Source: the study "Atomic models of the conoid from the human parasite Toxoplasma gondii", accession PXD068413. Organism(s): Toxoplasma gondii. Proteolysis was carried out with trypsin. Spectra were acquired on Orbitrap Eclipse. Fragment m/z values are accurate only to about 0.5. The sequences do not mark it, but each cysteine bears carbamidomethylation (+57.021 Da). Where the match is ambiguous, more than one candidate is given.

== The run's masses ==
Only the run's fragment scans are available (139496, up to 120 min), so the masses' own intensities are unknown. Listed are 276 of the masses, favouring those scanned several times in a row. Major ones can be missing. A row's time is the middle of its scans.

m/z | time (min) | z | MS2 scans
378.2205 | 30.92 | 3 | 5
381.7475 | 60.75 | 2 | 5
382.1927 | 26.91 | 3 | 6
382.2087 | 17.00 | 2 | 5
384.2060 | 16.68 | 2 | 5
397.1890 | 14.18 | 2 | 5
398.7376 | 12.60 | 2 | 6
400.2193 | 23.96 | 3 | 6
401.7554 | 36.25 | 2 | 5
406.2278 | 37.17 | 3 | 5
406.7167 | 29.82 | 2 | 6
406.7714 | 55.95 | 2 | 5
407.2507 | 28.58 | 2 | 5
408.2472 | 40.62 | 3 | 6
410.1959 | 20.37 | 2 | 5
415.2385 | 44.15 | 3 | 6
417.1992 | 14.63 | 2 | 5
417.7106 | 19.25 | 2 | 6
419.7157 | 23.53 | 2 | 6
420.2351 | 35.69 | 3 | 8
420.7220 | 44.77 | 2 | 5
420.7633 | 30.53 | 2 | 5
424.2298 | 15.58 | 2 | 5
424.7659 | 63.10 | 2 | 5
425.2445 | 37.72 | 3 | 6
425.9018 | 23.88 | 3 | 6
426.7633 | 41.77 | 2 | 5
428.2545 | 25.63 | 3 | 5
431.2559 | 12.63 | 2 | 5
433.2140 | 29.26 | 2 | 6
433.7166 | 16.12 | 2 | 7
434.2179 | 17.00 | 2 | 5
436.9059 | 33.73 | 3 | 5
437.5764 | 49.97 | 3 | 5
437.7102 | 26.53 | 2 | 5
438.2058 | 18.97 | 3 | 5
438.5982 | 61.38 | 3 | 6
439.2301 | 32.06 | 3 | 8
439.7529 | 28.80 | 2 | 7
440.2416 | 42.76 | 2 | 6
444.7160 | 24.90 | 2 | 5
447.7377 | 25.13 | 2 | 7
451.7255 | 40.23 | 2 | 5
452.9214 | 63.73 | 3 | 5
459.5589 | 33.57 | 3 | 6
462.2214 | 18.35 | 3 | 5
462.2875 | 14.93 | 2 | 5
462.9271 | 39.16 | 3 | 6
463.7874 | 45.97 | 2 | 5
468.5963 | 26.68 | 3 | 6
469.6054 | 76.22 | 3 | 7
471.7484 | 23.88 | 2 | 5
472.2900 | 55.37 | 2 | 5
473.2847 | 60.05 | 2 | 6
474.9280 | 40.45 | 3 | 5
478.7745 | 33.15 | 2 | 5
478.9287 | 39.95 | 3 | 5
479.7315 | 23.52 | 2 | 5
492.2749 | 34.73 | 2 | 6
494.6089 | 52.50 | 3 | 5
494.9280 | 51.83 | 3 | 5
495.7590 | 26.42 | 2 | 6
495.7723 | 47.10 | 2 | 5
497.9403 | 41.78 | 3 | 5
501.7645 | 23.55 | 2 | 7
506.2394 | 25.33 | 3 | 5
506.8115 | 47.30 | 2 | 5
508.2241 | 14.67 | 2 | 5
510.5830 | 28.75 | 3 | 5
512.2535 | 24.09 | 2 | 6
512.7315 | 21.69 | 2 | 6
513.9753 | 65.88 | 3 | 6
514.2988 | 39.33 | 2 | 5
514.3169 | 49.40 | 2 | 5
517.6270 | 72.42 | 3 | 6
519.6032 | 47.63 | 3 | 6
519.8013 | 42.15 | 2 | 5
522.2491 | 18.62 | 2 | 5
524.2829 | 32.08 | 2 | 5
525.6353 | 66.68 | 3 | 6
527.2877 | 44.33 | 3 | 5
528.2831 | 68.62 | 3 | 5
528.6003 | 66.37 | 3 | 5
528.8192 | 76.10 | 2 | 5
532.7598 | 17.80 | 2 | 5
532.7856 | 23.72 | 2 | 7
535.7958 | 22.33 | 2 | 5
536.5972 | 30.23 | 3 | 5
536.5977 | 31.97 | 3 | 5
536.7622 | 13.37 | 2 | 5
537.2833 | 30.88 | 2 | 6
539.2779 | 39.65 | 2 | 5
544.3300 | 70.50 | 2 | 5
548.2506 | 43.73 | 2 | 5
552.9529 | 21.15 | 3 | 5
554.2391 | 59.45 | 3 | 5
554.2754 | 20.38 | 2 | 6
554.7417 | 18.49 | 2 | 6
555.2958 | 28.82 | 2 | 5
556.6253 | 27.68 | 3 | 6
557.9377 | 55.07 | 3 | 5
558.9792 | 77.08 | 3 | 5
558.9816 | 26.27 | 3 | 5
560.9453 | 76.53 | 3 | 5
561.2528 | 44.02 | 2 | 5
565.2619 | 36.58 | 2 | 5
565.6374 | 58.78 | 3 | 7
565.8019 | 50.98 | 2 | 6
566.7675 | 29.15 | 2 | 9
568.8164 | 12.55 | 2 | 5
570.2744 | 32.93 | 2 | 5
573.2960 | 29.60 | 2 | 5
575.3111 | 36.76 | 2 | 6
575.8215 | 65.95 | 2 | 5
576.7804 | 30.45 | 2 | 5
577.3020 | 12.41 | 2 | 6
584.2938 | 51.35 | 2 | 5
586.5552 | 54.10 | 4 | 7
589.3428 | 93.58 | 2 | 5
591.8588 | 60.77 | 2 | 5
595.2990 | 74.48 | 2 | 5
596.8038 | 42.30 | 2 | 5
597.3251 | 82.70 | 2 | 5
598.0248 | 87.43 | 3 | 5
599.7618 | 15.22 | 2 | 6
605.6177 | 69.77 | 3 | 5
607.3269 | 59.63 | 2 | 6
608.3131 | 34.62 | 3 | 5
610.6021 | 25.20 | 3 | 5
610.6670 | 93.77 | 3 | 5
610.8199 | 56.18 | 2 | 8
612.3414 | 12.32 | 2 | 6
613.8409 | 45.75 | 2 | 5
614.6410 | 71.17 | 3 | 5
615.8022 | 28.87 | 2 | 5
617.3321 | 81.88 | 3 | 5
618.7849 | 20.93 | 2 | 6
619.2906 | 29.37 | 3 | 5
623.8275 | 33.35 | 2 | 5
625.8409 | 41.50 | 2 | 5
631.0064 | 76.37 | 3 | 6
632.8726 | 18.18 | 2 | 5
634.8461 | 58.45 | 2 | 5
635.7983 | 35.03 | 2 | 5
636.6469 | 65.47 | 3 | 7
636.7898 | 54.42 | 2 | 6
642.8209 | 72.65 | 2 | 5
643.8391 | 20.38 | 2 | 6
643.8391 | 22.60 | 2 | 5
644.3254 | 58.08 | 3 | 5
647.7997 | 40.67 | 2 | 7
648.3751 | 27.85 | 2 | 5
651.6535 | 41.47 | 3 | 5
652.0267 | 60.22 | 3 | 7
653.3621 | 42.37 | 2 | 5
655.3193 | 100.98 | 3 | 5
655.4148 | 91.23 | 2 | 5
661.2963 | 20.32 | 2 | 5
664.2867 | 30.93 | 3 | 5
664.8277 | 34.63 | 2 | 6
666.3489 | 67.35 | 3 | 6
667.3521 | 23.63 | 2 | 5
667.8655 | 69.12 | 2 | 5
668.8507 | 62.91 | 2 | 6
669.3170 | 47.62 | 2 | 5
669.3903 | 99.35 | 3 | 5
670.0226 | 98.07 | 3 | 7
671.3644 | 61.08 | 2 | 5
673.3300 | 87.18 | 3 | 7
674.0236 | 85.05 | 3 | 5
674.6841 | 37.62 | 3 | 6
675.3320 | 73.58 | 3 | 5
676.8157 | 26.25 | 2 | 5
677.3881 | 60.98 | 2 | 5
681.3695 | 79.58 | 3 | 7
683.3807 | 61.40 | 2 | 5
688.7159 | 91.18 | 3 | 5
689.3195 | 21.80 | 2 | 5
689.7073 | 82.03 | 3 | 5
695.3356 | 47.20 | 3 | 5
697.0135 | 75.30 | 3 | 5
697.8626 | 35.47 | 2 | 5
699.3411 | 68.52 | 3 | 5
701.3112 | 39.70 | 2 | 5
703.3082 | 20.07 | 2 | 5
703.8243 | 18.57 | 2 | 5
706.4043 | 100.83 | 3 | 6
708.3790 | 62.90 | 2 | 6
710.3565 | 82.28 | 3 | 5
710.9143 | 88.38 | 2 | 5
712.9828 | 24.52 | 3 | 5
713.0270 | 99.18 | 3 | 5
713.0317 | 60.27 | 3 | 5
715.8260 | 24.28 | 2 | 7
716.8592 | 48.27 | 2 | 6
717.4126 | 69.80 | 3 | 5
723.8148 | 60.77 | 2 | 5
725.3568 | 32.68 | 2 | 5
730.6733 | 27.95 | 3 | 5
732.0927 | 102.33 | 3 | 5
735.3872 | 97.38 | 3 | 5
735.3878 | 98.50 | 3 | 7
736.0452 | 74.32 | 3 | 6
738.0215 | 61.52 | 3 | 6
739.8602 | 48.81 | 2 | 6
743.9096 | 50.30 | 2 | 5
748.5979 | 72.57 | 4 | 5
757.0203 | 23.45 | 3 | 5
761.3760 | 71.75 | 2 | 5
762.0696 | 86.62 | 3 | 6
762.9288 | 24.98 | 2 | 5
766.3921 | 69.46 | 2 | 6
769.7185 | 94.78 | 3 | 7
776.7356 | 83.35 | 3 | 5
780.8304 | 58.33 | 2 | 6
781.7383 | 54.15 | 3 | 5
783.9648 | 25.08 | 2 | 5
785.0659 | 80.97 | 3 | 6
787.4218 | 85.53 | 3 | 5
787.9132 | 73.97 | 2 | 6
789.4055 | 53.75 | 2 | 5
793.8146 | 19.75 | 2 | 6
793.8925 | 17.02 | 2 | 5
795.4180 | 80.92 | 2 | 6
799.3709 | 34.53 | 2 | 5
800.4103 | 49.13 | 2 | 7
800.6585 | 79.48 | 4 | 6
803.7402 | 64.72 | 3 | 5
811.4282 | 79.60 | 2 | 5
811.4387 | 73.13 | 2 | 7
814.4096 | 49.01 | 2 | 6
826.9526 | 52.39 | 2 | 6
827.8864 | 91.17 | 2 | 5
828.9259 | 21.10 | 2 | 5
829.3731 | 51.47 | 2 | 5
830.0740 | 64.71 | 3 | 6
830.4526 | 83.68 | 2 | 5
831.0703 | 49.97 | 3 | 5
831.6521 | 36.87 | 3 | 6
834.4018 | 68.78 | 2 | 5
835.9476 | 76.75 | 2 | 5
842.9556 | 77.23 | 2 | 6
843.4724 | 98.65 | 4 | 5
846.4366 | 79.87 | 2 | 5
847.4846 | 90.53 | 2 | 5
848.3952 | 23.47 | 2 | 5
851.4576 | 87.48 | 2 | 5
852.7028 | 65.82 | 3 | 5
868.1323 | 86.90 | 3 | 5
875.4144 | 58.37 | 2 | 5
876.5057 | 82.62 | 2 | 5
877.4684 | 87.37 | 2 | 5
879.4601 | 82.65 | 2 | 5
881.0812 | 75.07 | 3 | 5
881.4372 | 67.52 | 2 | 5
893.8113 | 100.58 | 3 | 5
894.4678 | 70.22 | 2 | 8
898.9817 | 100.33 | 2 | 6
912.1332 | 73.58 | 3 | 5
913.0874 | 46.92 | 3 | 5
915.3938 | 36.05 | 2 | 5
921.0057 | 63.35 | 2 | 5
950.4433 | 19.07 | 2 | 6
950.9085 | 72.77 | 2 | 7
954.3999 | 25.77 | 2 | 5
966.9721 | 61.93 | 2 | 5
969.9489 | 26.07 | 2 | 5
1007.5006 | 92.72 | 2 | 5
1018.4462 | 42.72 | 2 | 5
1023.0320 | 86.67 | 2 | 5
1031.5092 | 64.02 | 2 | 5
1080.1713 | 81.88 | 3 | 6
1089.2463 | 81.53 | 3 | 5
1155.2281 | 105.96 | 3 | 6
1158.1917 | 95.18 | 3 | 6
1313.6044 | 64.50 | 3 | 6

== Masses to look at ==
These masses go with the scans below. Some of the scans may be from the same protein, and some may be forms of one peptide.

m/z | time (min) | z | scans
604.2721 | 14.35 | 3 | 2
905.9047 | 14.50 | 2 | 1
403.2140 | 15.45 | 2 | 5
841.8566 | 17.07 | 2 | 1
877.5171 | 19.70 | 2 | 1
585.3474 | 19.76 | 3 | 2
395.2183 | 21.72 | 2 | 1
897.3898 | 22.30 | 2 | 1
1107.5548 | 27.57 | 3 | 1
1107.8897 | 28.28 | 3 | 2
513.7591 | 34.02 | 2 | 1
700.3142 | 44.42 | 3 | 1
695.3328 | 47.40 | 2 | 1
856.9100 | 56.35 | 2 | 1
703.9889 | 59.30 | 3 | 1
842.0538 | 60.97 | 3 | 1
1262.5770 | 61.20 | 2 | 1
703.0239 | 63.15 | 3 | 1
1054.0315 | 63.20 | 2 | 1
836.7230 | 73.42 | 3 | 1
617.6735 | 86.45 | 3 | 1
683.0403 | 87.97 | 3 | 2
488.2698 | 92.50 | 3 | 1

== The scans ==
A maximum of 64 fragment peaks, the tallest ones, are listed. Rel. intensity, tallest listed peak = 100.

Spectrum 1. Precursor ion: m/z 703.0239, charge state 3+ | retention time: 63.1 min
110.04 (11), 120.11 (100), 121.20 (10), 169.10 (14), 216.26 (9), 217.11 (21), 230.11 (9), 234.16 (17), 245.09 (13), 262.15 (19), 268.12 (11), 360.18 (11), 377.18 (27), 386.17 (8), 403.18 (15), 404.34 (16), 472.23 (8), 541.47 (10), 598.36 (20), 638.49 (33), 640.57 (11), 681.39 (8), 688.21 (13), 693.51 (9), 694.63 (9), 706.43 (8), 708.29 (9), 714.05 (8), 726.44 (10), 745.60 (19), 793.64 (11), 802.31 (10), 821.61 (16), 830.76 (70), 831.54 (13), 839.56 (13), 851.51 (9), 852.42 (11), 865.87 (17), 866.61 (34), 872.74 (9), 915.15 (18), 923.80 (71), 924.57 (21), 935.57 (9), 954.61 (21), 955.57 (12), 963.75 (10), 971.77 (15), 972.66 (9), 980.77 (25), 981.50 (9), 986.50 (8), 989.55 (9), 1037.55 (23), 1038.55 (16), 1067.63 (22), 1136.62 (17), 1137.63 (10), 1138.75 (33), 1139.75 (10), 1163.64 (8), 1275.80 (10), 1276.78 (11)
Sequence: FNDAGLDVHAIDLQGHGLSK - 99%
Source protein: Serine aminopeptidase S33 domain-containing protein (TGME49_286580, S8F5C0)
Fragment annotation: 110.04 imm. H; 120.11 imm. F; 217.11 y2-NH3; 234.16 y2; 245.09 b2-NH3; 262.15 b2; 360.18 b3-NH3; 377.18 b3; 404.34 y4; 541.47 y5; 598.36 y6; 638.49 y12²⁺; 688.21 y13²⁺; 726.44 y7; 745.60 y14²⁺; 802.31 y15²⁺; 830.76 y16²⁺; 839.56 y8; 852.42 b16²⁺; 865.87 y17²⁺; 923.80 y18²⁺; 954.61 y9; 955.57 y9 M+1; 980.77 y19²⁺; 1067.63 y10; 1138.75 y11; 1139.75 y11 M+1; 1275.80 y12

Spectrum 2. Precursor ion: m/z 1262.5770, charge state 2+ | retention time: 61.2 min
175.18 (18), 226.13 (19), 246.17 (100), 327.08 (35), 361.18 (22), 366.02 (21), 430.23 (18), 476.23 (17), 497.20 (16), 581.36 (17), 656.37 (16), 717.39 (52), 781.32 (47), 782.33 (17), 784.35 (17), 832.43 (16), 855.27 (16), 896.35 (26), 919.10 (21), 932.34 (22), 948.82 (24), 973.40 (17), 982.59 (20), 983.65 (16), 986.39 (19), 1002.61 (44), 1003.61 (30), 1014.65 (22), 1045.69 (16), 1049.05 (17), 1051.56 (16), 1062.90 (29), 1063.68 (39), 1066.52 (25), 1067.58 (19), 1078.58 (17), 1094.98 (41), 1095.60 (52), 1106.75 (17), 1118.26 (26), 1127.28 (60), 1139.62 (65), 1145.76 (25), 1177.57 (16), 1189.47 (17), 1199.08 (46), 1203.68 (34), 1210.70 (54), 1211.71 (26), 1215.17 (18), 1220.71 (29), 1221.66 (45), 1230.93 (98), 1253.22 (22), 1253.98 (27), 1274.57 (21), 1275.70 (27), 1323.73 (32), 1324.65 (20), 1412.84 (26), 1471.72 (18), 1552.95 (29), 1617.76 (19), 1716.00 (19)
Sequence: GLTPQTM(ox)YTQIAHGIDSAM(ox)DDAR - 99%
Source protein: Serine aminopeptidase S33 domain-containing protein (TGME49_286580, S8F5C0)
Fragment annotation: 175.18 y1; 246.17 y2; 361.18 y3; 476.23 y4; 497.20 b5; 581.36 b6-NH3; 717.39 a7; 781.32 y7; 782.33 y7 M+1; 896.35 y8; 1014.65 y18²⁺; 1066.52 y10; 1067.58 y10 M+1; 1078.58 y19²⁺; 1118.26 y20-H2O²⁺; 1127.28 y20²⁺; 1177.57 y21²⁺; 1203.68 y11; 1274.57 y12

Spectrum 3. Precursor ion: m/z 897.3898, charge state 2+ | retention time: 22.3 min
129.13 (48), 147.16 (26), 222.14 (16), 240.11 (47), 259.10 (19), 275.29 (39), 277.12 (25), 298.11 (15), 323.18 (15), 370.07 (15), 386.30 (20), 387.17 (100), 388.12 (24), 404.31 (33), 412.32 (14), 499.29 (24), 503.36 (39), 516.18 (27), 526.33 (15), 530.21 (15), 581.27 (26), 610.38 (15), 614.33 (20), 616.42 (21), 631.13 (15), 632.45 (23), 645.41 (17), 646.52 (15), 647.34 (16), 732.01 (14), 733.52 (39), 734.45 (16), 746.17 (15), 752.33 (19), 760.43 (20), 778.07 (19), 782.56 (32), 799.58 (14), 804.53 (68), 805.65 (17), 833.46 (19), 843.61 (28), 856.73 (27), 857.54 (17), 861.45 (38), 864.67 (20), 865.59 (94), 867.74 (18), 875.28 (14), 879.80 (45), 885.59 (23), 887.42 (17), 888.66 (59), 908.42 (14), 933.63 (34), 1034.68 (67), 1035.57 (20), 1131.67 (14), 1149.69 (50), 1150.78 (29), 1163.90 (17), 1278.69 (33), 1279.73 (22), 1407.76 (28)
Sequence: (pyro)-QQM(ox)EEDTEATEVEKK - 99%
Source protein: Serine aminopeptidase S33 domain-containing protein (TGME49_286580, S8F5C0)
Fragment annotation: 129.13 y1-H2O; 147.16 y1; 222.14 b2-H2O; 240.11 b2; 275.29 y2; 386.30 y3-H2O; 387.17 b3; 388.12 b3 M+1; 404.31 y3; 499.29 b4-NH3; 503.36 y4; 516.18 b4; 614.33 y5-H2O; 632.45 y5; 645.41 b5; 733.52 y6; 734.45 y6 M+1; 760.43 b6; 778.07 y13²⁺; 804.53 y7; 805.65 y7 M+1; 861.45 b7; 888.66 parent-H2O²⁺; 933.63 y8; 1034.68 y9; 1035.57 y9 M+1; 1131.67 y10-H2O; 1149.69 y10; 1150.78 y10 M+1; 1278.69 y11; 1279.73 y11 M+1; 1407.76 y12

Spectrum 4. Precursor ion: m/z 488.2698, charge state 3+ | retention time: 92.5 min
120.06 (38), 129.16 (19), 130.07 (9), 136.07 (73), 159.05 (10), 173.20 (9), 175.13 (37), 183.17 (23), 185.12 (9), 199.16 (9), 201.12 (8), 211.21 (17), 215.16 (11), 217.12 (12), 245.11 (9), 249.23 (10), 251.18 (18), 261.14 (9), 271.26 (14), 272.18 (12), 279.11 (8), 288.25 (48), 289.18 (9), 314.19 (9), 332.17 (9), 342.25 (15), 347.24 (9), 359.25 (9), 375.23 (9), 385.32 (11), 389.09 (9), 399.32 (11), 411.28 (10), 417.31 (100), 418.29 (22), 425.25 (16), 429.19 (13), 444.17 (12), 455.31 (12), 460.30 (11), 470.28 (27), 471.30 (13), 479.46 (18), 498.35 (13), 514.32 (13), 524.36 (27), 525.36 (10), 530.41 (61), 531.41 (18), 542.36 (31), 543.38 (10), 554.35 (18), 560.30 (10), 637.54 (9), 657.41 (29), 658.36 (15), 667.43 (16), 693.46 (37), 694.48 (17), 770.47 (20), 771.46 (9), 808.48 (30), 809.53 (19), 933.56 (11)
Sequence: LPPFSIDYIELR - 99%
Source protein: Serine aminopeptidase S33 domain-containing protein (TGME49_286580, S8F5C0)
Fragment annotation: 120.06 imm. F; 136.07 imm. Y; 175.13 y1; 183.17 a2; 211.21 b2; 271.26 y2-NH3; 288.25 y2; 347.24 y5²⁺; 399.32 y3-H2O; 417.31 y3; 418.29 y3 M+1; 455.31 b4; 514.32 a5; 530.41 y4; 531.41 y4 M+1; 542.36 b5; 543.38 b5 M+1; 693.46 y5; 694.48 y5 M+1; 770.47 b7; 771.46 b7 M+1; 808.48 y6; 809.53 y6 M+1; 933.56 b8

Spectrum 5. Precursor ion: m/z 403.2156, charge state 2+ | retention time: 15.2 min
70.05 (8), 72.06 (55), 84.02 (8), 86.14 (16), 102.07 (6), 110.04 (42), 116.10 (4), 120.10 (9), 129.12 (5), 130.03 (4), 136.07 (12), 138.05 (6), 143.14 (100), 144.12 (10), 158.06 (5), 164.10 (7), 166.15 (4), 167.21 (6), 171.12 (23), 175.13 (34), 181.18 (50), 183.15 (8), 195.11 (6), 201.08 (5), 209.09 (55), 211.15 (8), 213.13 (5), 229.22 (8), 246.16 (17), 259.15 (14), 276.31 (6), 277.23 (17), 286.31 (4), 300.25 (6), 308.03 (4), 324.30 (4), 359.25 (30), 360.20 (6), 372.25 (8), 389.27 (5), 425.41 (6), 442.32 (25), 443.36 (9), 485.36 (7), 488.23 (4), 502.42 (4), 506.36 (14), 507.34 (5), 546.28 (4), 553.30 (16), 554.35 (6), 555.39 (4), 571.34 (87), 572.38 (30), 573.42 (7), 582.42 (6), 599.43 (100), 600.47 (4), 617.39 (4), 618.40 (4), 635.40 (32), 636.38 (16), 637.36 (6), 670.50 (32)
Sequence: AVEM(ox)LAR - 99%
Source protein: Serine aminopeptidase S33 domain-containing protein (TGME49_286580, S8F5C0)
Fragment annotation: 72.06 imm. V; 86.14 imm. L/I; 143.14 a2; 158.06 y1-NH3; 171.12 b2; 175.13 y1; 229.22 y2-NH3; 246.16 y2; 300.25 b3; 359.25 y3; 360.20 y3 M+1; 488.23 y4-H2O; 506.36 y4; 507.34 y4 M+1; 617.39 y5-H2O; 635.40 y5; 636.38 y5 M+1

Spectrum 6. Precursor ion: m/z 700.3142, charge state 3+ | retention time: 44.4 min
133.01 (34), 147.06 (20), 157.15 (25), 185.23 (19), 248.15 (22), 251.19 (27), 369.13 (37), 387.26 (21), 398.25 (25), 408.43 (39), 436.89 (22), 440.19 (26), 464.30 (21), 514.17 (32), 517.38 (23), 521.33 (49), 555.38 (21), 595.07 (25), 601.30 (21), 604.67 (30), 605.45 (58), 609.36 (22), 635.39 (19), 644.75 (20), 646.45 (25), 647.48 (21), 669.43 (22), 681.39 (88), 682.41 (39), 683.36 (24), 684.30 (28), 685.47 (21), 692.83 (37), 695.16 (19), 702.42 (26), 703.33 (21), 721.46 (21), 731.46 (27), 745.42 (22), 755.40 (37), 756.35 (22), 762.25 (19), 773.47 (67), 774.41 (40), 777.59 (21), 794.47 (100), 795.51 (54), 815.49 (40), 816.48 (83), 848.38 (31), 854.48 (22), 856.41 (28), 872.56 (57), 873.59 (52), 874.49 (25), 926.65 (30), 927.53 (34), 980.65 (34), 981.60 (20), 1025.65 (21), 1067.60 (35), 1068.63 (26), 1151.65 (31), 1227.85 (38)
Sequence: SPAETDTAVCSSVICGSETK - 99%
Source protein: Serine aminopeptidase S33 domain-containing protein (TGME49_286580, S8F5C0)
Fragment annotation: 157.15 a2; 185.23 b2; 248.15 y2; 387.26 b8²⁺; 464.30 y4; 521.33 y5; 595.07 b12-H2O²⁺; 601.30 b6; 681.39 y6; 682.41 y6 M+1; 684.30 b7-H2O; 702.42 b7; 745.42 a8; 755.40 b8-H2O; 756.35 b8-H2O M+1; 773.47 b8; 774.41 b8 M+1; 794.47 y7; 795.51 y7 M+1; 854.48 b9-H2O; 872.56 b9; 926.65 b18²⁺; 980.65 y9; 981.60 y9 M+1; 1067.60 y10; 1068.63 y10 M+1

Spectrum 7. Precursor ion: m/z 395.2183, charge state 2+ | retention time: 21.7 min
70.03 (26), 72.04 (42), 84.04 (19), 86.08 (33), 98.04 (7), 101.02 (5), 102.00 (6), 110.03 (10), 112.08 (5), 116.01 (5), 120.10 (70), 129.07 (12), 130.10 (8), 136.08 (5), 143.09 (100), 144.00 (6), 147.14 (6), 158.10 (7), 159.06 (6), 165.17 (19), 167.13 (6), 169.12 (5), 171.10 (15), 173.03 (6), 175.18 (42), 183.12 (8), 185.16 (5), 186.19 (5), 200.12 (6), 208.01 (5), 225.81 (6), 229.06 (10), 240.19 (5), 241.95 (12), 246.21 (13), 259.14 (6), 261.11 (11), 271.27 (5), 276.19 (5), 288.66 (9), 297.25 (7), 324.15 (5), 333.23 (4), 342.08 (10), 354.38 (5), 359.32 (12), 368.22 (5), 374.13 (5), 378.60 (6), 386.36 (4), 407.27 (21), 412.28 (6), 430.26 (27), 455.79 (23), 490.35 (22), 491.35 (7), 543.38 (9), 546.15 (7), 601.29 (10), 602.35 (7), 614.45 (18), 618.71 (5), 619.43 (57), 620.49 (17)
Relative to scan 5, this peptide measures about 15.99 Da lighter. Recurring here: scan 5's b2, y1, y2 and y3. Moved by the same mass: that scan's y4 to 490.35, y5 to 619.43.
Sequence: AVEMLAR - 99%
Source protein: Serine aminopeptidase S33 domain-containing protein (TGME49_286580, S8F5C0)
Fragment annotation: 72.04 imm. V; 86.08 imm. L/I; 143.09 a2; 158.10 y1-NH3; 171.10 b2; 175.18 y1; 246.21 y2; 359.32 y3; 490.35 y4; 491.35 y4 M+1; 619.43 y5; 620.49 y5 M+1

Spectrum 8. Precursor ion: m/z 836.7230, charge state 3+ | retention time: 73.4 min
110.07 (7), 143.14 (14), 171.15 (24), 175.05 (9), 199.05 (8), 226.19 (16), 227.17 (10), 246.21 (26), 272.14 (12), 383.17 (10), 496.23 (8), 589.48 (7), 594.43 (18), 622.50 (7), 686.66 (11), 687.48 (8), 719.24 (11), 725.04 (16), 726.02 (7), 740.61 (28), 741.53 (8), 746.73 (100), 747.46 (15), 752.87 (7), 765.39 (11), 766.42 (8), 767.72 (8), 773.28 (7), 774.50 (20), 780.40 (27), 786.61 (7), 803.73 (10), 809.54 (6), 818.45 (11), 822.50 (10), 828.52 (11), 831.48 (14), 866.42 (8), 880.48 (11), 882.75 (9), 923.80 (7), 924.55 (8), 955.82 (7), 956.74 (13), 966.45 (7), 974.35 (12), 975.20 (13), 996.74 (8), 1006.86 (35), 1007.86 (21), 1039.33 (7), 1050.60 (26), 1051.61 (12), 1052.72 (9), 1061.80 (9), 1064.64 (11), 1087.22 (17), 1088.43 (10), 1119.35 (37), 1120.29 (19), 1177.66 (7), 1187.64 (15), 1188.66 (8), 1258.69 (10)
Compared with scan 2, the neutral mass is about 15.99 Da lighter. Shared peaks include scan 2's y1 and y2. Shifted by that mass: that scan's y7 to 765.39, y8 to 880.48, y10 to 1050.60, y11 to 1187.64, y12 to 1258.69.
Sequence: GLTPQTM(ox)YTQIAHGIDSAMDDAR - 99%
Source protein: Serine aminopeptidase S33 domain-containing protein (TGME49_286580, S8F5C0)
Fragment annotation: 110.07 imm. H; 143.14 a2; 171.15 b2; 175.05 y1; 246.21 y2; 272.14 b3; 383.17 y7²⁺; 589.48 y5-H2O; 594.43 y11²⁺; 686.66 y13²⁺; 746.73 y20³⁺; 765.39 y7; 780.40 y21³⁺; 880.48 y8; 882.75 y16²⁺; 955.82 y17²⁺; 1006.86 y18²⁺; 1050.60 y10; 1051.61 y10 M+1; 1119.35 y20²⁺; 1187.64 y11; 1188.66 y11 M+1; 1258.69 y12

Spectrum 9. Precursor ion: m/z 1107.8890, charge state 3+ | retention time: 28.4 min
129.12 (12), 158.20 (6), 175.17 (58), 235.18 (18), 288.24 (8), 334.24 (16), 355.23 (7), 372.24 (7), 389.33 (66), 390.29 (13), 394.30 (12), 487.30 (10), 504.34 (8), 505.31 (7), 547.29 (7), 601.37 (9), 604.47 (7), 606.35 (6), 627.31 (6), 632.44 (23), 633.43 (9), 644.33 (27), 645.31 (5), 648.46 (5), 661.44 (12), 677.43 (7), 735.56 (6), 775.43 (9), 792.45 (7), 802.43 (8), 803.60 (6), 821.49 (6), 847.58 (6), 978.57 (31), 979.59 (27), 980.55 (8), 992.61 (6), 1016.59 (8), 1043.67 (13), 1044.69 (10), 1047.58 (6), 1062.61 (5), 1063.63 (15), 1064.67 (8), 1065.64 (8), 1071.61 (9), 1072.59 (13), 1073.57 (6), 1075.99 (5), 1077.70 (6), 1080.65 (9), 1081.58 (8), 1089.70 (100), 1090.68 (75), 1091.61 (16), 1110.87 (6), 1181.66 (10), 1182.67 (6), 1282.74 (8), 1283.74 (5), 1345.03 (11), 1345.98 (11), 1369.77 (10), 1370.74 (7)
Sequence: LGKPHVPPAKPADAVGASEQSTTTGTSQSSEAGR via the M+2 peak - 80%; LGKPHVPPAKPADAVGASEQ(deam)STTTGTSQSSEAGR via the M+1 peak - 10%
Source protein: Serine aminopeptidase S33 domain-containing protein (TGME49_286580, S8F5C0)
Fragment annotation (best match): 158.20 y1-NH3; 175.17 y1; 604.47 a6; 606.35 y6; 632.44 b6; 633.43 b6 M+1; 821.49 y8; 847.58 b18²⁺; 979.59 y10; 980.55 y10 M+1; 1062.61 y11-H2O; 1063.63 y11-NH3; 1064.67 y11-NH3 M+1; 1080.65 y11; 1081.58 y11 M+1; 1181.66 y12; 1182.67 y12 M+1; 1282.74 y13; 1283.74 y13 M+1; 1345.03 y28²⁺; 1369.77 y14; 1370.74 y14 M+1

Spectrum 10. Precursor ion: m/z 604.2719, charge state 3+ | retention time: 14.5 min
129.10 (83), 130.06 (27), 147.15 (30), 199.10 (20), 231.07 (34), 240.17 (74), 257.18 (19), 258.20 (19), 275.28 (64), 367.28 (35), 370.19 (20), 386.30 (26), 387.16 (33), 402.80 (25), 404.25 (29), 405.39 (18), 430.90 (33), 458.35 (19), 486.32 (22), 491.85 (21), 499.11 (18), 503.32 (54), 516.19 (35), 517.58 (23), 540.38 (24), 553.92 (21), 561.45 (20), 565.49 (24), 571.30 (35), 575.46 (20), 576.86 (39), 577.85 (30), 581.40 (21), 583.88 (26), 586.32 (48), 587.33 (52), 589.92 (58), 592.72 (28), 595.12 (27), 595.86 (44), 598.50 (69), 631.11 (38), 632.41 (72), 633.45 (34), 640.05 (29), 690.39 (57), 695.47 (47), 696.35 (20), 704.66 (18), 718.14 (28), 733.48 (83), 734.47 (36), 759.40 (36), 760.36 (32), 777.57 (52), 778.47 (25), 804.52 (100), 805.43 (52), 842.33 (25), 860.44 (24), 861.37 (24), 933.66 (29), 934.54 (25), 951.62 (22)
Relative to scan 3, this peptide measures about 17.03 Da heavier. Recurring here: that scan's y1, y2, y4, y5, y6, y7 and y8. Shifted by that mass: that scan's b2 to 257.18.
Sequence: QQM(ox)EEDTEATEVEKK - 99%
Source protein: Serine aminopeptidase S33 domain-containing protein (TGME49_286580, S8F5C0)
Fragment annotation: 147.15 y1; 240.17 b2-NH3; 257.18 b2; 258.20 y2-NH3; 275.28 y2; 367.28 y6²⁺; 386.30 y3-H2O or b3-H2O; 402.80 y7²⁺; 404.25 b3 or y3; 430.90 b7-H2O²⁺; 458.35 y8-H2O²⁺; 486.32 y4-NH3; 503.32 y4; 516.19 b4-NH3; 575.46 y10²⁺; 581.40 b10-H2O²⁺; 598.50 parent-H2O³⁺; 632.41 y5; 633.45 y5 M+1; 640.05 y11²⁺; 695.47 b12-H2O²⁺ or y12-H2O²⁺; 704.66 y12²⁺ or b12²⁺; 733.48 y6; 734.47 y6 M+1; 804.52 y7; 805.43 y7 M+1; 842.33 y14²⁺; 861.37 b7-NH3; 933.66 y8

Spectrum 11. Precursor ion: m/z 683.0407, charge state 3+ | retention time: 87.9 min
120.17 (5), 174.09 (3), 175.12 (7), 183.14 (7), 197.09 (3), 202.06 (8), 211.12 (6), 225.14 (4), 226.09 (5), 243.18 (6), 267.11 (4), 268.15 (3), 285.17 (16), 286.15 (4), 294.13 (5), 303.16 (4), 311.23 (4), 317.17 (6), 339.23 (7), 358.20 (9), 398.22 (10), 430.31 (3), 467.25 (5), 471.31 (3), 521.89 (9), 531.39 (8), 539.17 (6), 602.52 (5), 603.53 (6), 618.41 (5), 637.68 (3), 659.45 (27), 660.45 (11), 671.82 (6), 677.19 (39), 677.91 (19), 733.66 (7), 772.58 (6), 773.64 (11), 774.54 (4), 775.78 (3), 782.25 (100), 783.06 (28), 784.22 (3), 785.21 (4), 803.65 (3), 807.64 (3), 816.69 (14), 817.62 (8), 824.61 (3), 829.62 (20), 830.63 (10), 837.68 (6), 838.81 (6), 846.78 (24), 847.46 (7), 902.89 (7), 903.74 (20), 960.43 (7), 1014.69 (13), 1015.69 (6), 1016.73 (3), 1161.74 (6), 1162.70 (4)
Sequence: NSTLPIFIM(ox)GQGLGATIAAR - 99%
Source protein: Serine aminopeptidase S33 domain-containing protein (TGME49_286580, S8F5C0)
Fragment annotation: 120.17 imm. F; 174.09 a2; 175.12 y1; 202.06 b2; 285.17 b3-H2O; 303.16 b3; 317.17 y3; 398.22 b4-H2O; 430.31 y4; 531.39 y5; 602.52 y6; 659.45 y7; 660.45 y7 M+1; 677.19 parent-H2O³⁺; 772.58 y8; 773.64 b7; 774.54 b7 M+1; 816.69 y16²⁺; 829.62 y9; 830.63 y9 M+1; 1014.69 y11; 1161.74 y12; 1162.70 y12 M+1

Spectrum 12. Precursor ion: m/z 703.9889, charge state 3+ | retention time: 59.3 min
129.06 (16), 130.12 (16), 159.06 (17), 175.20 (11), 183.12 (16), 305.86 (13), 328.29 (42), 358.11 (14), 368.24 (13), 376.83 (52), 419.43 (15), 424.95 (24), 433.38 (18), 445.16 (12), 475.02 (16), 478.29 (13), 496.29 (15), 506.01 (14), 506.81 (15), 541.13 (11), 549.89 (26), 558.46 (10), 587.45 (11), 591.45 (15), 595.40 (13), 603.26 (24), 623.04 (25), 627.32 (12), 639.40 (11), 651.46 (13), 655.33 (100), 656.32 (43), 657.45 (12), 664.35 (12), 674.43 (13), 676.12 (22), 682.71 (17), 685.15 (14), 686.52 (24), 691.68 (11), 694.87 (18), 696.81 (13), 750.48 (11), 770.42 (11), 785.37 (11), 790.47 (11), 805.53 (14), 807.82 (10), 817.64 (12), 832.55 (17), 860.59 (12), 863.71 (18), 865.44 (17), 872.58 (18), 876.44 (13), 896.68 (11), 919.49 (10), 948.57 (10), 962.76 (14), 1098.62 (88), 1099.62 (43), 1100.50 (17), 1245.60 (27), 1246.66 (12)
Sequence: M(ox)HQQNPLM(ox)PEYNVWYK - 99%
Source protein: Serine aminopeptidase S33 domain-containing protein (TGME49_286580, S8F5C0)
Fragment annotation: 159.06 imm. W; 328.29 b5²⁺; 376.83 b6²⁺; 433.38 b7²⁺; 478.29 y3-H2O; 496.29 y3; 506.81 b8²⁺; 549.89 y8²⁺; 595.40 y4; 627.32 a5; 655.33 b5; 656.32 b5 M+1; 785.37 y12²⁺; 807.82 b13²⁺; 865.44 b7; 872.58 y6; 1098.62 y8; 1099.62 y8 M+1; 1245.60 y9; 1246.66 y9 M+1

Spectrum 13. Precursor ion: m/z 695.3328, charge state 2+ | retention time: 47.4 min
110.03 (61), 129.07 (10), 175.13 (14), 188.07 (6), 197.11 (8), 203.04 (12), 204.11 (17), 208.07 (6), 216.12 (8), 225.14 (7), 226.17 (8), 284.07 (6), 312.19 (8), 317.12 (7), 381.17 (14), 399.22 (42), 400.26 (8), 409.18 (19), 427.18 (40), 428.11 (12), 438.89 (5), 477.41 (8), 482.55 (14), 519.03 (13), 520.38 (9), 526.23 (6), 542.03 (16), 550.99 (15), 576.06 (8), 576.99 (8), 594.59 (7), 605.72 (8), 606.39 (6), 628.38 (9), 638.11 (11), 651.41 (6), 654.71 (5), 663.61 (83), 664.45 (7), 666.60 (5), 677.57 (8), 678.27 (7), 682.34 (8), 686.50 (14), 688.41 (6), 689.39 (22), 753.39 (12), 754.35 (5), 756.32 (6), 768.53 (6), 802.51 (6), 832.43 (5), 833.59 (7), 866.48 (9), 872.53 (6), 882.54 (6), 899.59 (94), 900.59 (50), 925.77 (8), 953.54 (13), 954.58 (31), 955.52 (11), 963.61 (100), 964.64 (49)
Sequence: DSSHPLGGLM(ox)GFR - 99%
Source protein: Serine aminopeptidase S33 domain-containing protein (TGME49_286580, S8F5C0)
Fragment annotation: 110.03 imm. H; 175.13 y1 or a2; 203.04 b2; 399.22 a4; 409.18 b4-H2O; 427.18 b4; 428.11 b4 M+1; 482.55 y9²⁺; 526.23 y4; 550.99 y10²⁺; 638.11 y12²⁺; 686.50 parent-H2O²⁺; 753.39 y7; 754.35 y7 M+1; 866.48 y8; 963.61 y9; 964.64 y9 M+1

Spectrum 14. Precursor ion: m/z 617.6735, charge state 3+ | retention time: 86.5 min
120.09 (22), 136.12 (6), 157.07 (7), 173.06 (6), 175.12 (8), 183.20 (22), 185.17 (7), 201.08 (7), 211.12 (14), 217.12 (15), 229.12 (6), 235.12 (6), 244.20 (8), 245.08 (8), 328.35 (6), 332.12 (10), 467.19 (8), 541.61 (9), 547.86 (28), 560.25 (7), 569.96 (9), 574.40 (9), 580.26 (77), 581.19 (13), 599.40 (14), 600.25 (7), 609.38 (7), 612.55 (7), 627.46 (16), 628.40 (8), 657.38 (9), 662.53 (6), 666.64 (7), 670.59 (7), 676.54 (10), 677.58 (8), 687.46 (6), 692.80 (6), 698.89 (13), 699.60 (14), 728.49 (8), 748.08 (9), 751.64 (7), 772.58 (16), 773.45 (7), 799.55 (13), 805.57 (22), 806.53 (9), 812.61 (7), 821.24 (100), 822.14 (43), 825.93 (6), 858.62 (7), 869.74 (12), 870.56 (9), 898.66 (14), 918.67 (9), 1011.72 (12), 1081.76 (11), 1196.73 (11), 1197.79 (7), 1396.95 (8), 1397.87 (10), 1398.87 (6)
Relative to scan 4, this peptide measures about 388.21 Da heavier. Shared peaks include scan 4's b2. Moved by the same mass, divided by the ion's charge: scan 4's y2 to 676.54 (y5 here), y3 to 805.57 (y6 here), y4 to 918.67 (y7 here), y5 to 1081.76 (y8 here), y5²⁺ to 541.61 (y8²⁺ here).
Sequence: LPPFSIDYIELRYPK - 99%
Source protein: Serine aminopeptidase S33 domain-containing protein (TGME49_286580, S8F5C0)
Fragment annotation: 120.09 imm. F; 136.12 imm. Y; 183.20 a2; 211.12 b2; 244.20 y2; 467.19 b8²⁺; 541.61 y8²⁺; 547.86 y13³⁺; 580.26 y14³⁺; 627.46 a6; 676.54 y5; 698.89 y11²⁺; 772.58 y12²⁺; 805.57 y6; 806.53 y6 M+1; 821.24 y13²⁺; 869.74 y14²⁺; 918.67 y7; 1081.76 y8; 1196.73 y9; 1197.79 y9 M+1; 1396.95 y11

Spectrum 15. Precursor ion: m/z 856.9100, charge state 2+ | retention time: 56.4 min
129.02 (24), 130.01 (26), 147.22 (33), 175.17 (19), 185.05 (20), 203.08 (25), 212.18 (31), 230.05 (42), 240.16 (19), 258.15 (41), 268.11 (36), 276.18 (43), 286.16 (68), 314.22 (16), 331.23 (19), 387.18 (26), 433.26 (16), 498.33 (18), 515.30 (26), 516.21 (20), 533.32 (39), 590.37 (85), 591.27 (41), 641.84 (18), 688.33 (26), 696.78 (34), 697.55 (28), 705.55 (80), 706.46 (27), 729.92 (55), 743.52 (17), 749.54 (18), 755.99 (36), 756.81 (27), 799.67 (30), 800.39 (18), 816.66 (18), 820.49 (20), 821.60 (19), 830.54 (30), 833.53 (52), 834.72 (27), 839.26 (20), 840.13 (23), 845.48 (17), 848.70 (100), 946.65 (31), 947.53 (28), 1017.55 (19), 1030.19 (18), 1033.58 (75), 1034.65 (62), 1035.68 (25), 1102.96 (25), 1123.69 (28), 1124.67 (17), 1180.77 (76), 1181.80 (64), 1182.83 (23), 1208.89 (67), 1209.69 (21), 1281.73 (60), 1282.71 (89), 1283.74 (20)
Sequence: DSTQTFSLKDWQEK - 99%
Source protein: Serine aminopeptidase S33 domain-containing protein (TGME49_286580, S8F5C0)
Fragment annotation: 147.22 y1; 175.17 a2; 203.08 b2; 276.18 a3 or y2; 286.16 b3-H2O; 387.18 y3-NH3; 515.30 b5-H2O; 533.32 b5; 590.37 y4; 591.27 y4 M+1; 688.33 y5-NH3; 705.55 y5 or y11²⁺; 755.99 y12²⁺; 799.67 y13²⁺; 833.53 y6; 834.72 y6 M+1; 946.65 y7; 1033.58 y8; 1034.65 y8 M+1; 1123.69 b10; 1124.67 b10 M+1; 1180.77 y9; 1181.80 y9 M+1; 1281.73 y10

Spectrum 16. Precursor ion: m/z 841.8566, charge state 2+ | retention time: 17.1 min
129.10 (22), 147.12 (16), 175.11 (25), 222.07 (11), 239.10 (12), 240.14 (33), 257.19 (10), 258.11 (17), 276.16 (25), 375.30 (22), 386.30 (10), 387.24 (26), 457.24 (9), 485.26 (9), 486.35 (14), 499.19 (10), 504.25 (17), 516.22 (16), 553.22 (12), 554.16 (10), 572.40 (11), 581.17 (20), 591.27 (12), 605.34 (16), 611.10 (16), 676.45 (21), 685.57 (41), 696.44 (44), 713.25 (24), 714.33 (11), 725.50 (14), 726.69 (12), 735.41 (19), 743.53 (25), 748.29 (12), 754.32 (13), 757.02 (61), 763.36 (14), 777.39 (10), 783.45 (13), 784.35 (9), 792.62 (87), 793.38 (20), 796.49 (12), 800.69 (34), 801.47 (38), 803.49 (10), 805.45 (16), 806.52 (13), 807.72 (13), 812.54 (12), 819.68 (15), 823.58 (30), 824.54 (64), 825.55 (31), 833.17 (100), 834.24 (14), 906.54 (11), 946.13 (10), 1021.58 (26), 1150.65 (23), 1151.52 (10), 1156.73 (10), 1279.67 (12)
Relative to scan 10, the neutral mass is about 128.10 Da lighter. Recurring here: scan 10's b2 and y1. Shifted by that mass: scan 10's y4 to 375.30 (y3 here), y5 to 504.25 (y4 here), y6 to 605.34 (y5 here), y7 to 676.45 (y6 here), y8 to 805.45 (y7 here).
Sequence: QQM(ox)EEDTEATEVEK - 99%
Source protein: Serine aminopeptidase S33 domain-containing protein (TGME49_286580, S8F5C0)
Fragment annotation: 147.12 y1; 239.10 b2-H2O; 240.14 b2-NH3; 257.19 b2; 276.16 y2; 375.30 y3; 386.30 b3-H2O; 387.24 b3-NH3; 486.35 y4-H2O; 504.25 y4; 516.22 b4-NH3; 605.34 y5; 676.45 y6; 777.39 b6; 805.45 y7; 833.17 parent-H2O²⁺; 906.54 y8; 1021.58 y9; 1150.65 y10; 1151.52 y10 M+1; 1279.67 y11

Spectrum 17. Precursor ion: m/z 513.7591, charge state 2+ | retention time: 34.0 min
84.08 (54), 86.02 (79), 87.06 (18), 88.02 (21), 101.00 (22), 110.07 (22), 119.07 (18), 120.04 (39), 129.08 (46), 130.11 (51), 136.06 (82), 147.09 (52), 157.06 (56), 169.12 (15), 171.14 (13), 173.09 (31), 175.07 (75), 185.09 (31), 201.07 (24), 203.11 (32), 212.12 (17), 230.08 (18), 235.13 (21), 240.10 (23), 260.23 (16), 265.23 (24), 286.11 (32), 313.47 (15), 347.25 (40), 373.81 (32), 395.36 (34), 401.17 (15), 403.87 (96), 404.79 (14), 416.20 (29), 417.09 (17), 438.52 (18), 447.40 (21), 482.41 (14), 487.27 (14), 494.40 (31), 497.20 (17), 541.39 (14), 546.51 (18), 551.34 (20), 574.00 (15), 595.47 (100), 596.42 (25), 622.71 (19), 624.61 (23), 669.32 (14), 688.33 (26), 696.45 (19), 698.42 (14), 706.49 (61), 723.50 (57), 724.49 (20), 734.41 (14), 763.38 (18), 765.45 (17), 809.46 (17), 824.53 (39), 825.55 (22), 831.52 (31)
Compared with scan 15, this peptide measures about 686.30 Da lighter. Shared peaks include scan 15's b2 and y1. Shifted by that mass: that scan's y7 to 260.23 (y2 here), y8 to 347.25 (y3 here), y9 to 494.40 (y4 here), y10 to 595.47 (y5 here).
Sequence: DSTQTFSLK - 99%
Source protein: Serine aminopeptidase S33 domain-containing protein (TGME49_286580, S8F5C0)
Fragment annotation: 86.02 imm. L/I; 88.02 a1; 120.04 imm. F; 129.08 y1-H2O; 147.09 y1; 175.07 a2; 185.09 b2-H2O; 203.11 b2; 260.23 y2; 286.11 b3-H2O; 347.25 y3; 494.40 y4; 595.47 y5; 596.42 y5 M+1; 723.50 y6; 724.49 y6 M+1; 824.53 y7; 825.55 y7 M+1

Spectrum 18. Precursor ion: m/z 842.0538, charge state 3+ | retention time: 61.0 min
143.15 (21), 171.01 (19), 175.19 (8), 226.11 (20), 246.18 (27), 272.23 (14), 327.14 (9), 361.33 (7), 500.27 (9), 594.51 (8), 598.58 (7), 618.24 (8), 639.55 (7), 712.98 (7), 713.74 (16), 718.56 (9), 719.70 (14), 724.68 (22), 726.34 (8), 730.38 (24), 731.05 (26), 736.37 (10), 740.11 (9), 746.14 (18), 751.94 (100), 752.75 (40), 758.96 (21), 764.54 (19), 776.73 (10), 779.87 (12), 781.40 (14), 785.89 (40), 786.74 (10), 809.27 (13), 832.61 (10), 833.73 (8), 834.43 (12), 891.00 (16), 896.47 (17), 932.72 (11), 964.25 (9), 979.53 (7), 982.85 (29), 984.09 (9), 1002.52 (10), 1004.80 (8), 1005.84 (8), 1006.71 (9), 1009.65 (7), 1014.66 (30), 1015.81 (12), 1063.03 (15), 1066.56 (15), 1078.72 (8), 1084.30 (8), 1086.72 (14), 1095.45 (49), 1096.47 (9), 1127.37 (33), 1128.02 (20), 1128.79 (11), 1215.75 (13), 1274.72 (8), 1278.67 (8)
Same neutral mass as scan 2, in a different charge state and at about the same time. Recurring here: scan 2's y3, y7, y8, y10, y12, y18²⁺, y19²⁺ and y20²⁺.
Sequence: GLTPQTM(ox)YTQIAHGIDSAM(ox)DDAR - 99%
Source protein: Serine aminopeptidase S33 domain-containing protein (TGME49_286580, S8F5C0)
Fragment annotation: 143.15 a2; 171.01 b2; 175.19 y1; 246.18 y2; 272.23 b3; 361.33 y3; 598.58 b6; 719.70 y19³⁺; 751.94 y20³⁺; 781.40 y7; 809.27 y15²⁺; 896.47 y8; 964.25 y17²⁺; 1014.66 y18²⁺; 1066.56 y10; 1078.72 y19²⁺; 1127.37 y20²⁺; 1274.72 y12

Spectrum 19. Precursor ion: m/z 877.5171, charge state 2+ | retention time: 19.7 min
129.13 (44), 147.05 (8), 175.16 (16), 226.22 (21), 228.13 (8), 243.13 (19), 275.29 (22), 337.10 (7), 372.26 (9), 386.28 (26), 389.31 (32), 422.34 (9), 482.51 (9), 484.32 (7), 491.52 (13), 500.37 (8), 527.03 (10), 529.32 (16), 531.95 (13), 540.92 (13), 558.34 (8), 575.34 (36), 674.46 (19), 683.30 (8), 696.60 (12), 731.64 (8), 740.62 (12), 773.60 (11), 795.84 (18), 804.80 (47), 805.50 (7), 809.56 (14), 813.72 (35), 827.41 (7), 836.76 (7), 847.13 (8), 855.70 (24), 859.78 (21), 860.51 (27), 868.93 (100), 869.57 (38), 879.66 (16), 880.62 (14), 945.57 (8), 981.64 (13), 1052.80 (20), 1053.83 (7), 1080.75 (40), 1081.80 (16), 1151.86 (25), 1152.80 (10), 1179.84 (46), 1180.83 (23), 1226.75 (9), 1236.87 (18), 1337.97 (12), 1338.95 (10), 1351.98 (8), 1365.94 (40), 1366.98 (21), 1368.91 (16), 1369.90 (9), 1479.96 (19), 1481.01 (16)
Sequence: TKRPNVLATVVGENKK - 99%
Source protein: Serine aminopeptidase S33 domain-containing protein (TGME49_286580, S8F5C0)
Fragment annotation: 129.13 y1-H2O; 147.05 y1; 275.29 y2; 372.26 y3-NH3; 386.28 b3; 389.31 y3; 491.52 b9²⁺; 500.37 y4-H2O; 540.92 b10²⁺; 558.34 y5-NH3; 575.34 y5; 674.46 y6; 696.60 b6; 731.64 b14-H2O²⁺; 740.62 b14²⁺; 773.60 y7; 804.80 b15²⁺; 809.56 b7; 827.41 y15²⁺; 868.93 parent-H2O²⁺; 880.62 b8; 945.57 y9; 981.64 b9; 1080.75 b10; 1081.80 b10 M+1; 1179.84 b11; 1180.83 b11 M+1; 1236.87 b12; 1351.98 y13-NH3; 1365.94 b13; 1366.98 b13 M+1; 1368.91 y13; 1369.90 y13 M+1; 1479.96 b14; 1481.01 b14 M+1

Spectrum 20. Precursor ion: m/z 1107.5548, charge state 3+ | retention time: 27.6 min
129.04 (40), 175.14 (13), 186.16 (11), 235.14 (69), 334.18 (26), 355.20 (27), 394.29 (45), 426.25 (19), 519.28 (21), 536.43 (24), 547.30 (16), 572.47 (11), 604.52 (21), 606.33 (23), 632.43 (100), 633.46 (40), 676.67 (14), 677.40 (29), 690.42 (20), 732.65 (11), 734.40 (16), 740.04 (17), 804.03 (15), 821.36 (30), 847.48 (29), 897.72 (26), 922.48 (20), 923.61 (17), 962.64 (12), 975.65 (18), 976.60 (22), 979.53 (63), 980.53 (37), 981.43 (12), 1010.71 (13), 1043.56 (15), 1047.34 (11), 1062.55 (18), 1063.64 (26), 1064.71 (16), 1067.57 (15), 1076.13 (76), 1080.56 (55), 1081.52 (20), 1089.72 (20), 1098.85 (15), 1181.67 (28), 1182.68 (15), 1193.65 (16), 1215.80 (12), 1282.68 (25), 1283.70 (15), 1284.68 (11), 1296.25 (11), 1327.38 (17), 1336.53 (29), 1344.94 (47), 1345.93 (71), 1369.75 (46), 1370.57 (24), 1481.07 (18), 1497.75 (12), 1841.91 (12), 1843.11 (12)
Sequence: LGKPHVPPAKPADAVGASEQSTTTGTSQSSEAGR via the M+1 peak - 98%
Source protein: Serine aminopeptidase S33 domain-containing protein (TGME49_286580, S8F5C0)
Fragment annotation: 175.14 y1; 519.28 y5; 536.43 b17³⁺; 604.52 a6; 606.33 y6; 632.43 b6; 633.46 b6 M+1; 690.42 b14²⁺; 734.40 y7; 740.04 b15²⁺; 804.03 b17²⁺; 821.36 y8; 847.48 b18²⁺; 897.72 b9; 922.48 y9; 979.53 y10; 980.53 y10 M+1; 1010.71 b21-H2O²⁺; 1062.55 y11-H2O; 1080.56 y11; 1081.52 y11 M+1; 1181.67 y12; 1182.68 y12 M+1; 1193.65 b12; 1282.68 y13; 1283.70 y13 M+1; 1296.25 y27²⁺; 1344.94 y28²⁺; 1369.75 y14; 1370.57 y14 M+1; 1497.75 y15; 1841.91 y19; 1843.11 y19 M+1

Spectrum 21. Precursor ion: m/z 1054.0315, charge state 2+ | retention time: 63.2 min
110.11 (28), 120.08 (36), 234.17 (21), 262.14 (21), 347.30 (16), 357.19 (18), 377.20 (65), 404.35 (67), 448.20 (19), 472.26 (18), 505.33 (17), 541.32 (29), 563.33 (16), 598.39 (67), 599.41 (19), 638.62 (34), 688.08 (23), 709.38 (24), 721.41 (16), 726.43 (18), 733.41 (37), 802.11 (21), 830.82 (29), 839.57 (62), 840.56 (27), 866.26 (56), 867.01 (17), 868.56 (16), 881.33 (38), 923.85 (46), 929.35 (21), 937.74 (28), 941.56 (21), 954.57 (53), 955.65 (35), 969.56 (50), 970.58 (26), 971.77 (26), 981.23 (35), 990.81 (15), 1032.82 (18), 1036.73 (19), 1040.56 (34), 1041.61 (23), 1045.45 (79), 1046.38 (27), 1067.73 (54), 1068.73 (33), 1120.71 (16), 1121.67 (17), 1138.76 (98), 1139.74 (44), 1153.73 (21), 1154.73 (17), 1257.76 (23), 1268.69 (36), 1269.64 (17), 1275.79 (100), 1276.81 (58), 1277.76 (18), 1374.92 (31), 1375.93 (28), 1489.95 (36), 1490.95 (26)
The same neutral mass as scan 1, in a different charge state and at about the same time. Recurring here: that scan's y11, y12, y12²⁺, y13²⁺, y15²⁺, y16²⁺, y17²⁺ and y18²⁺.
Sequence: FNDAGLDVHAIDLQGHGLSK - 99%
Source protein: Serine aminopeptidase S33 domain-containing protein (TGME49_286580, S8F5C0)
Fragment annotation: 110.11 imm. H; 234.17 a2 or y2; 262.14 b2; 347.30 y3; 377.20 b3; 404.35 y4; 448.20 b4; 505.33 b5; 541.32 y5; 598.39 y6; 599.41 y6 M+1; 638.62 y12²⁺; 688.08 y13²⁺; 709.38 y7-NH3; 726.43 y7; 733.41 b7; 802.11 y15²⁺; 830.82 y16²⁺; 839.57 y8; 840.56 y8 M+1; 866.26 y17²⁺; 923.85 y18²⁺; 937.74 b18²⁺; 941.56 a9; 954.57 y9; 955.65 y9 M+1; 969.56 b9; 970.58 b9 M+1; 1040.56 b10; 1041.61 b10 M+1; 1045.45 parent-H2O²⁺; 1067.73 y10; 1068.73 y10 M+1; 1120.71 y11-H2O; 1121.67 y11-NH3; 1138.76 y11; 1139.74 y11 M+1; 1153.73 b11; 1154.73 b11 M+1; 1257.76 y12-H2O; 1268.69 b12; 1269.64 b12 M+1; 1275.79 y12; 1276.81 y12 M+1; 1374.92 y13; 1375.93 y13 M+1; 1489.95 y14; 1490.95 y14 M+1

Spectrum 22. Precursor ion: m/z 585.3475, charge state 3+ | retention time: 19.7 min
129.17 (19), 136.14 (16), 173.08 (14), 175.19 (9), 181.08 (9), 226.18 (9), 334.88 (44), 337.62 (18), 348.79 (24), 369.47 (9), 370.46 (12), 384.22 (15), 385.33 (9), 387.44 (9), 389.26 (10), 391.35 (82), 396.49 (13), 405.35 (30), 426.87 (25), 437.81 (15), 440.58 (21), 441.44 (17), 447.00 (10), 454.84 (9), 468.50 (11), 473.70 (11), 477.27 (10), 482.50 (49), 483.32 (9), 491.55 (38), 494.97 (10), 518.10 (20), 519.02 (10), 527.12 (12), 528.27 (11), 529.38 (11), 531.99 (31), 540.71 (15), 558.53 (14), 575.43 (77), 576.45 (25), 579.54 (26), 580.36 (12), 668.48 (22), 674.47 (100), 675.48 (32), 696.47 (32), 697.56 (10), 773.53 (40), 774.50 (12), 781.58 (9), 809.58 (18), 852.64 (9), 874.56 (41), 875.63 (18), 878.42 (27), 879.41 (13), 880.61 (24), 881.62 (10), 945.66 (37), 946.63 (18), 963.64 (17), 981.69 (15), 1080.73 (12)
The same neutral mass as scan 19, at another charge and at about the same time. Shared peaks include scan 19's b9, b9²⁺, b10, y3, y5, y6, y7 and y9.
Sequence: TKRPNVLATVVGENKK - 99%
Source protein: Serine aminopeptidase S33 domain-containing protein (TGME49_286580, S8F5C0)
Fragment annotation: 129.17 y1-H2O; 348.79 b6²⁺; 387.44 y7²⁺; 389.26 y3; 405.35 b7²⁺; 437.81 y8²⁺; 482.50 b9-H2O²⁺; 491.55 b9²⁺; 531.99 b10-H2O²⁺; 575.43 y5; 576.45 y5 M+1; 668.48 a6; 674.47 y6; 675.48 y6 M+1; 696.47 b6; 697.56 b6 M+1; 773.53 y7; 774.50 y7 M+1; 781.58 a7; 809.58 b7; 874.56 y8; 875.63 y8 M+1; 880.61 b8; 881.62 b8 M+1; 945.66 y9; 946.63 y9 M+1; 963.64 b9-H2O; 981.69 b9; 1080.73 b10

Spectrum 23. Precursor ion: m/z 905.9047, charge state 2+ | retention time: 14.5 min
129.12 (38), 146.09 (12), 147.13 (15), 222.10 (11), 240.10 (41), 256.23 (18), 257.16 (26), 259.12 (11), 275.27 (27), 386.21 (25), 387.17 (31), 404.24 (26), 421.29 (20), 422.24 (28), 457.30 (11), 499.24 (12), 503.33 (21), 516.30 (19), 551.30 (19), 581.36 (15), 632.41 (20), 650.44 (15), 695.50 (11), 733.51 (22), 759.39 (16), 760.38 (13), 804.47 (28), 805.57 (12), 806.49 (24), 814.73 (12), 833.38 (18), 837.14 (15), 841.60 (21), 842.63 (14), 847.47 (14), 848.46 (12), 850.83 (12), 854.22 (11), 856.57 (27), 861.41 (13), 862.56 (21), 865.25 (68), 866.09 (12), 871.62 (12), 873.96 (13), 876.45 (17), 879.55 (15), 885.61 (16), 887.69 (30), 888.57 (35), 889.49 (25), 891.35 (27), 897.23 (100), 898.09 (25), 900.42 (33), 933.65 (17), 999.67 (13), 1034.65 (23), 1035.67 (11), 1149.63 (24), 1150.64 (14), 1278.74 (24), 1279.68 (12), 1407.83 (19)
The same neutral mass as scan 10, in a different charge state and at about the same time. Recurring here: that scan's b2, y1, y2, y4, y5, y6, y7 and y8.
Sequence: QQM(ox)EEDTEATEVEKK - 99%
Source protein: Serine aminopeptidase S33 domain-containing protein (TGME49_286580, S8F5C0)
Fragment annotation: 129.12 y1-H2O; 147.13 y1; 240.10 b2-NH3; 257.16 b2; 275.27 y2; 386.21 b3-H2O; 387.17 b3-NH3; 404.24 b3 or y3; 503.33 y4; 516.30 b4-NH3; 632.41 y5; 733.51 y6; 759.39 b6-H2O; 804.47 y7; 805.57 y7 M+1; 861.41 b7-NH3; 897.23 parent-H2O²⁺; 933.65 y8; 1034.65 y9; 1035.67 y9 M+1; 1149.63 y10; 1150.64 y10 M+1; 1278.74 y11; 1279.68 y11 M+1; 1407.83 y12

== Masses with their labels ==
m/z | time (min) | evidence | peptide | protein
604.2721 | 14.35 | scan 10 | QQM(ox)EEDTEATEVEKK | Serine aminopeptidase S33 domain-containing protein (S8F5C0)
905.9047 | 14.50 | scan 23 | QQM(ox)EEDTEATEVEKK | Serine aminopeptidase S33 domain-containing protein (S8F5C0)
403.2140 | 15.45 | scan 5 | AVEM(ox)LAR | Serine aminopeptidase S33 domain-containing protein (S8F5C0)
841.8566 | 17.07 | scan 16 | QQM(ox)EEDTEATEVEK | Serine aminopeptidase S33 domain-containing protein (S8F5C0)
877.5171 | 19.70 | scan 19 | TKRPNVLATVVGENKK | Serine aminopeptidase S33 domain-containing protein (S8F5C0)
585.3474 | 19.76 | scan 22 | TKRPNVLATVVGENKK | Serine aminopeptidase S33 domain-containing protein (S8F5C0)
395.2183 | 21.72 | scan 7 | AVEMLAR | Serine aminopeptidase S33 domain-containing protein (S8F5C0)
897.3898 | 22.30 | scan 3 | (pyro)-QQM(ox)EEDTEATEVEKK | Serine aminopeptidase S33 domain-containing protein (S8F5C0)
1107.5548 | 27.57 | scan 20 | LGKPHVPPAKPADAVGASEQSTTTGTSQSSEAGR via the M+1 peak | Serine aminopeptidase S33 domain-containing protein (S8F5C0)
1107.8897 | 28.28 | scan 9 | LGKPHVPPAKPADAVGASEQSTTTGTSQSSEAGR via the M+2 peak (uncertain) | Serine aminopeptidase S33 domain-containing protein (S8F5C0)
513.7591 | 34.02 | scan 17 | DSTQTFSLK | Serine aminopeptidase S33 domain-containing protein (S8F5C0)
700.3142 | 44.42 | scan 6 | SPAETDTAVCSSVICGSETK | Serine aminopeptidase S33 domain-containing protein (S8F5C0)
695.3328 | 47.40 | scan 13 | DSSHPLGGLM(ox)GFR | Serine aminopeptidase S33 domain-containing protein (S8F5C0)
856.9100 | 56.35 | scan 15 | DSTQTFSLKDWQEK | Serine aminopeptidase S33 domain-containing protein (S8F5C0)
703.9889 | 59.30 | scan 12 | M(ox)HQQNPLM(ox)PEYNVWYK | Serine aminopeptidase S33 domain-containing protein (S8F5C0)
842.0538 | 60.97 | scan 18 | GLTPQTM(ox)YTQIAHGIDSAM(ox)DDAR | Serine aminopeptidase S33 domain-containing protein (S8F5C0)
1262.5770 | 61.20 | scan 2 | GLTPQTM(ox)YTQIAHGIDSAM(ox)DDAR | Serine aminopeptidase S33 domain-containing protein (S8F5C0)
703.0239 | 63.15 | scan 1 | FNDAGLDVHAIDLQGHGLSK | Serine aminopeptidase S33 domain-containing protein (S8F5C0)
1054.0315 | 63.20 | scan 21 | FNDAGLDVHAIDLQGHGLSK | Serine aminopeptidase S33 domain-containing protein (S8F5C0)
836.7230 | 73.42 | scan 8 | GLTPQTM(ox)YTQIAHGIDSAMDDAR | Serine aminopeptidase S33 domain-containing protein (S8F5C0)
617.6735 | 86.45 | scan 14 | LPPFSIDYIELRYPK | Serine aminopeptidase S33 domain-containing protein (S8F5C0)
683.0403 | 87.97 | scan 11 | NSTLPIFIM(ox)GQGLGATIAAR | Serine aminopeptidase S33 domain-containing protein (S8F5C0)
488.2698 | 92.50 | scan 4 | LPPFSIDYIELR | Serine aminopeptidase S33 domain-containing protein (S8F5C0)

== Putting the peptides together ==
- Scans 1, 2, 3, 4, 5, 6, 7, 8, 9, 10, 11, 12, 13, 14, 15, 16, 17, 18, 19, 20, 21, 22 and 23: 15 peptides of Serine aminopeptidase S33 domain-containing protein (TGME49_286580, S8F5C0). These scans cover residues 14-33, 42-56, 111-125, 144-163, 193-219, 223-256, 338-366, 374-396, 405-418 and 428-443 of its 955 residues.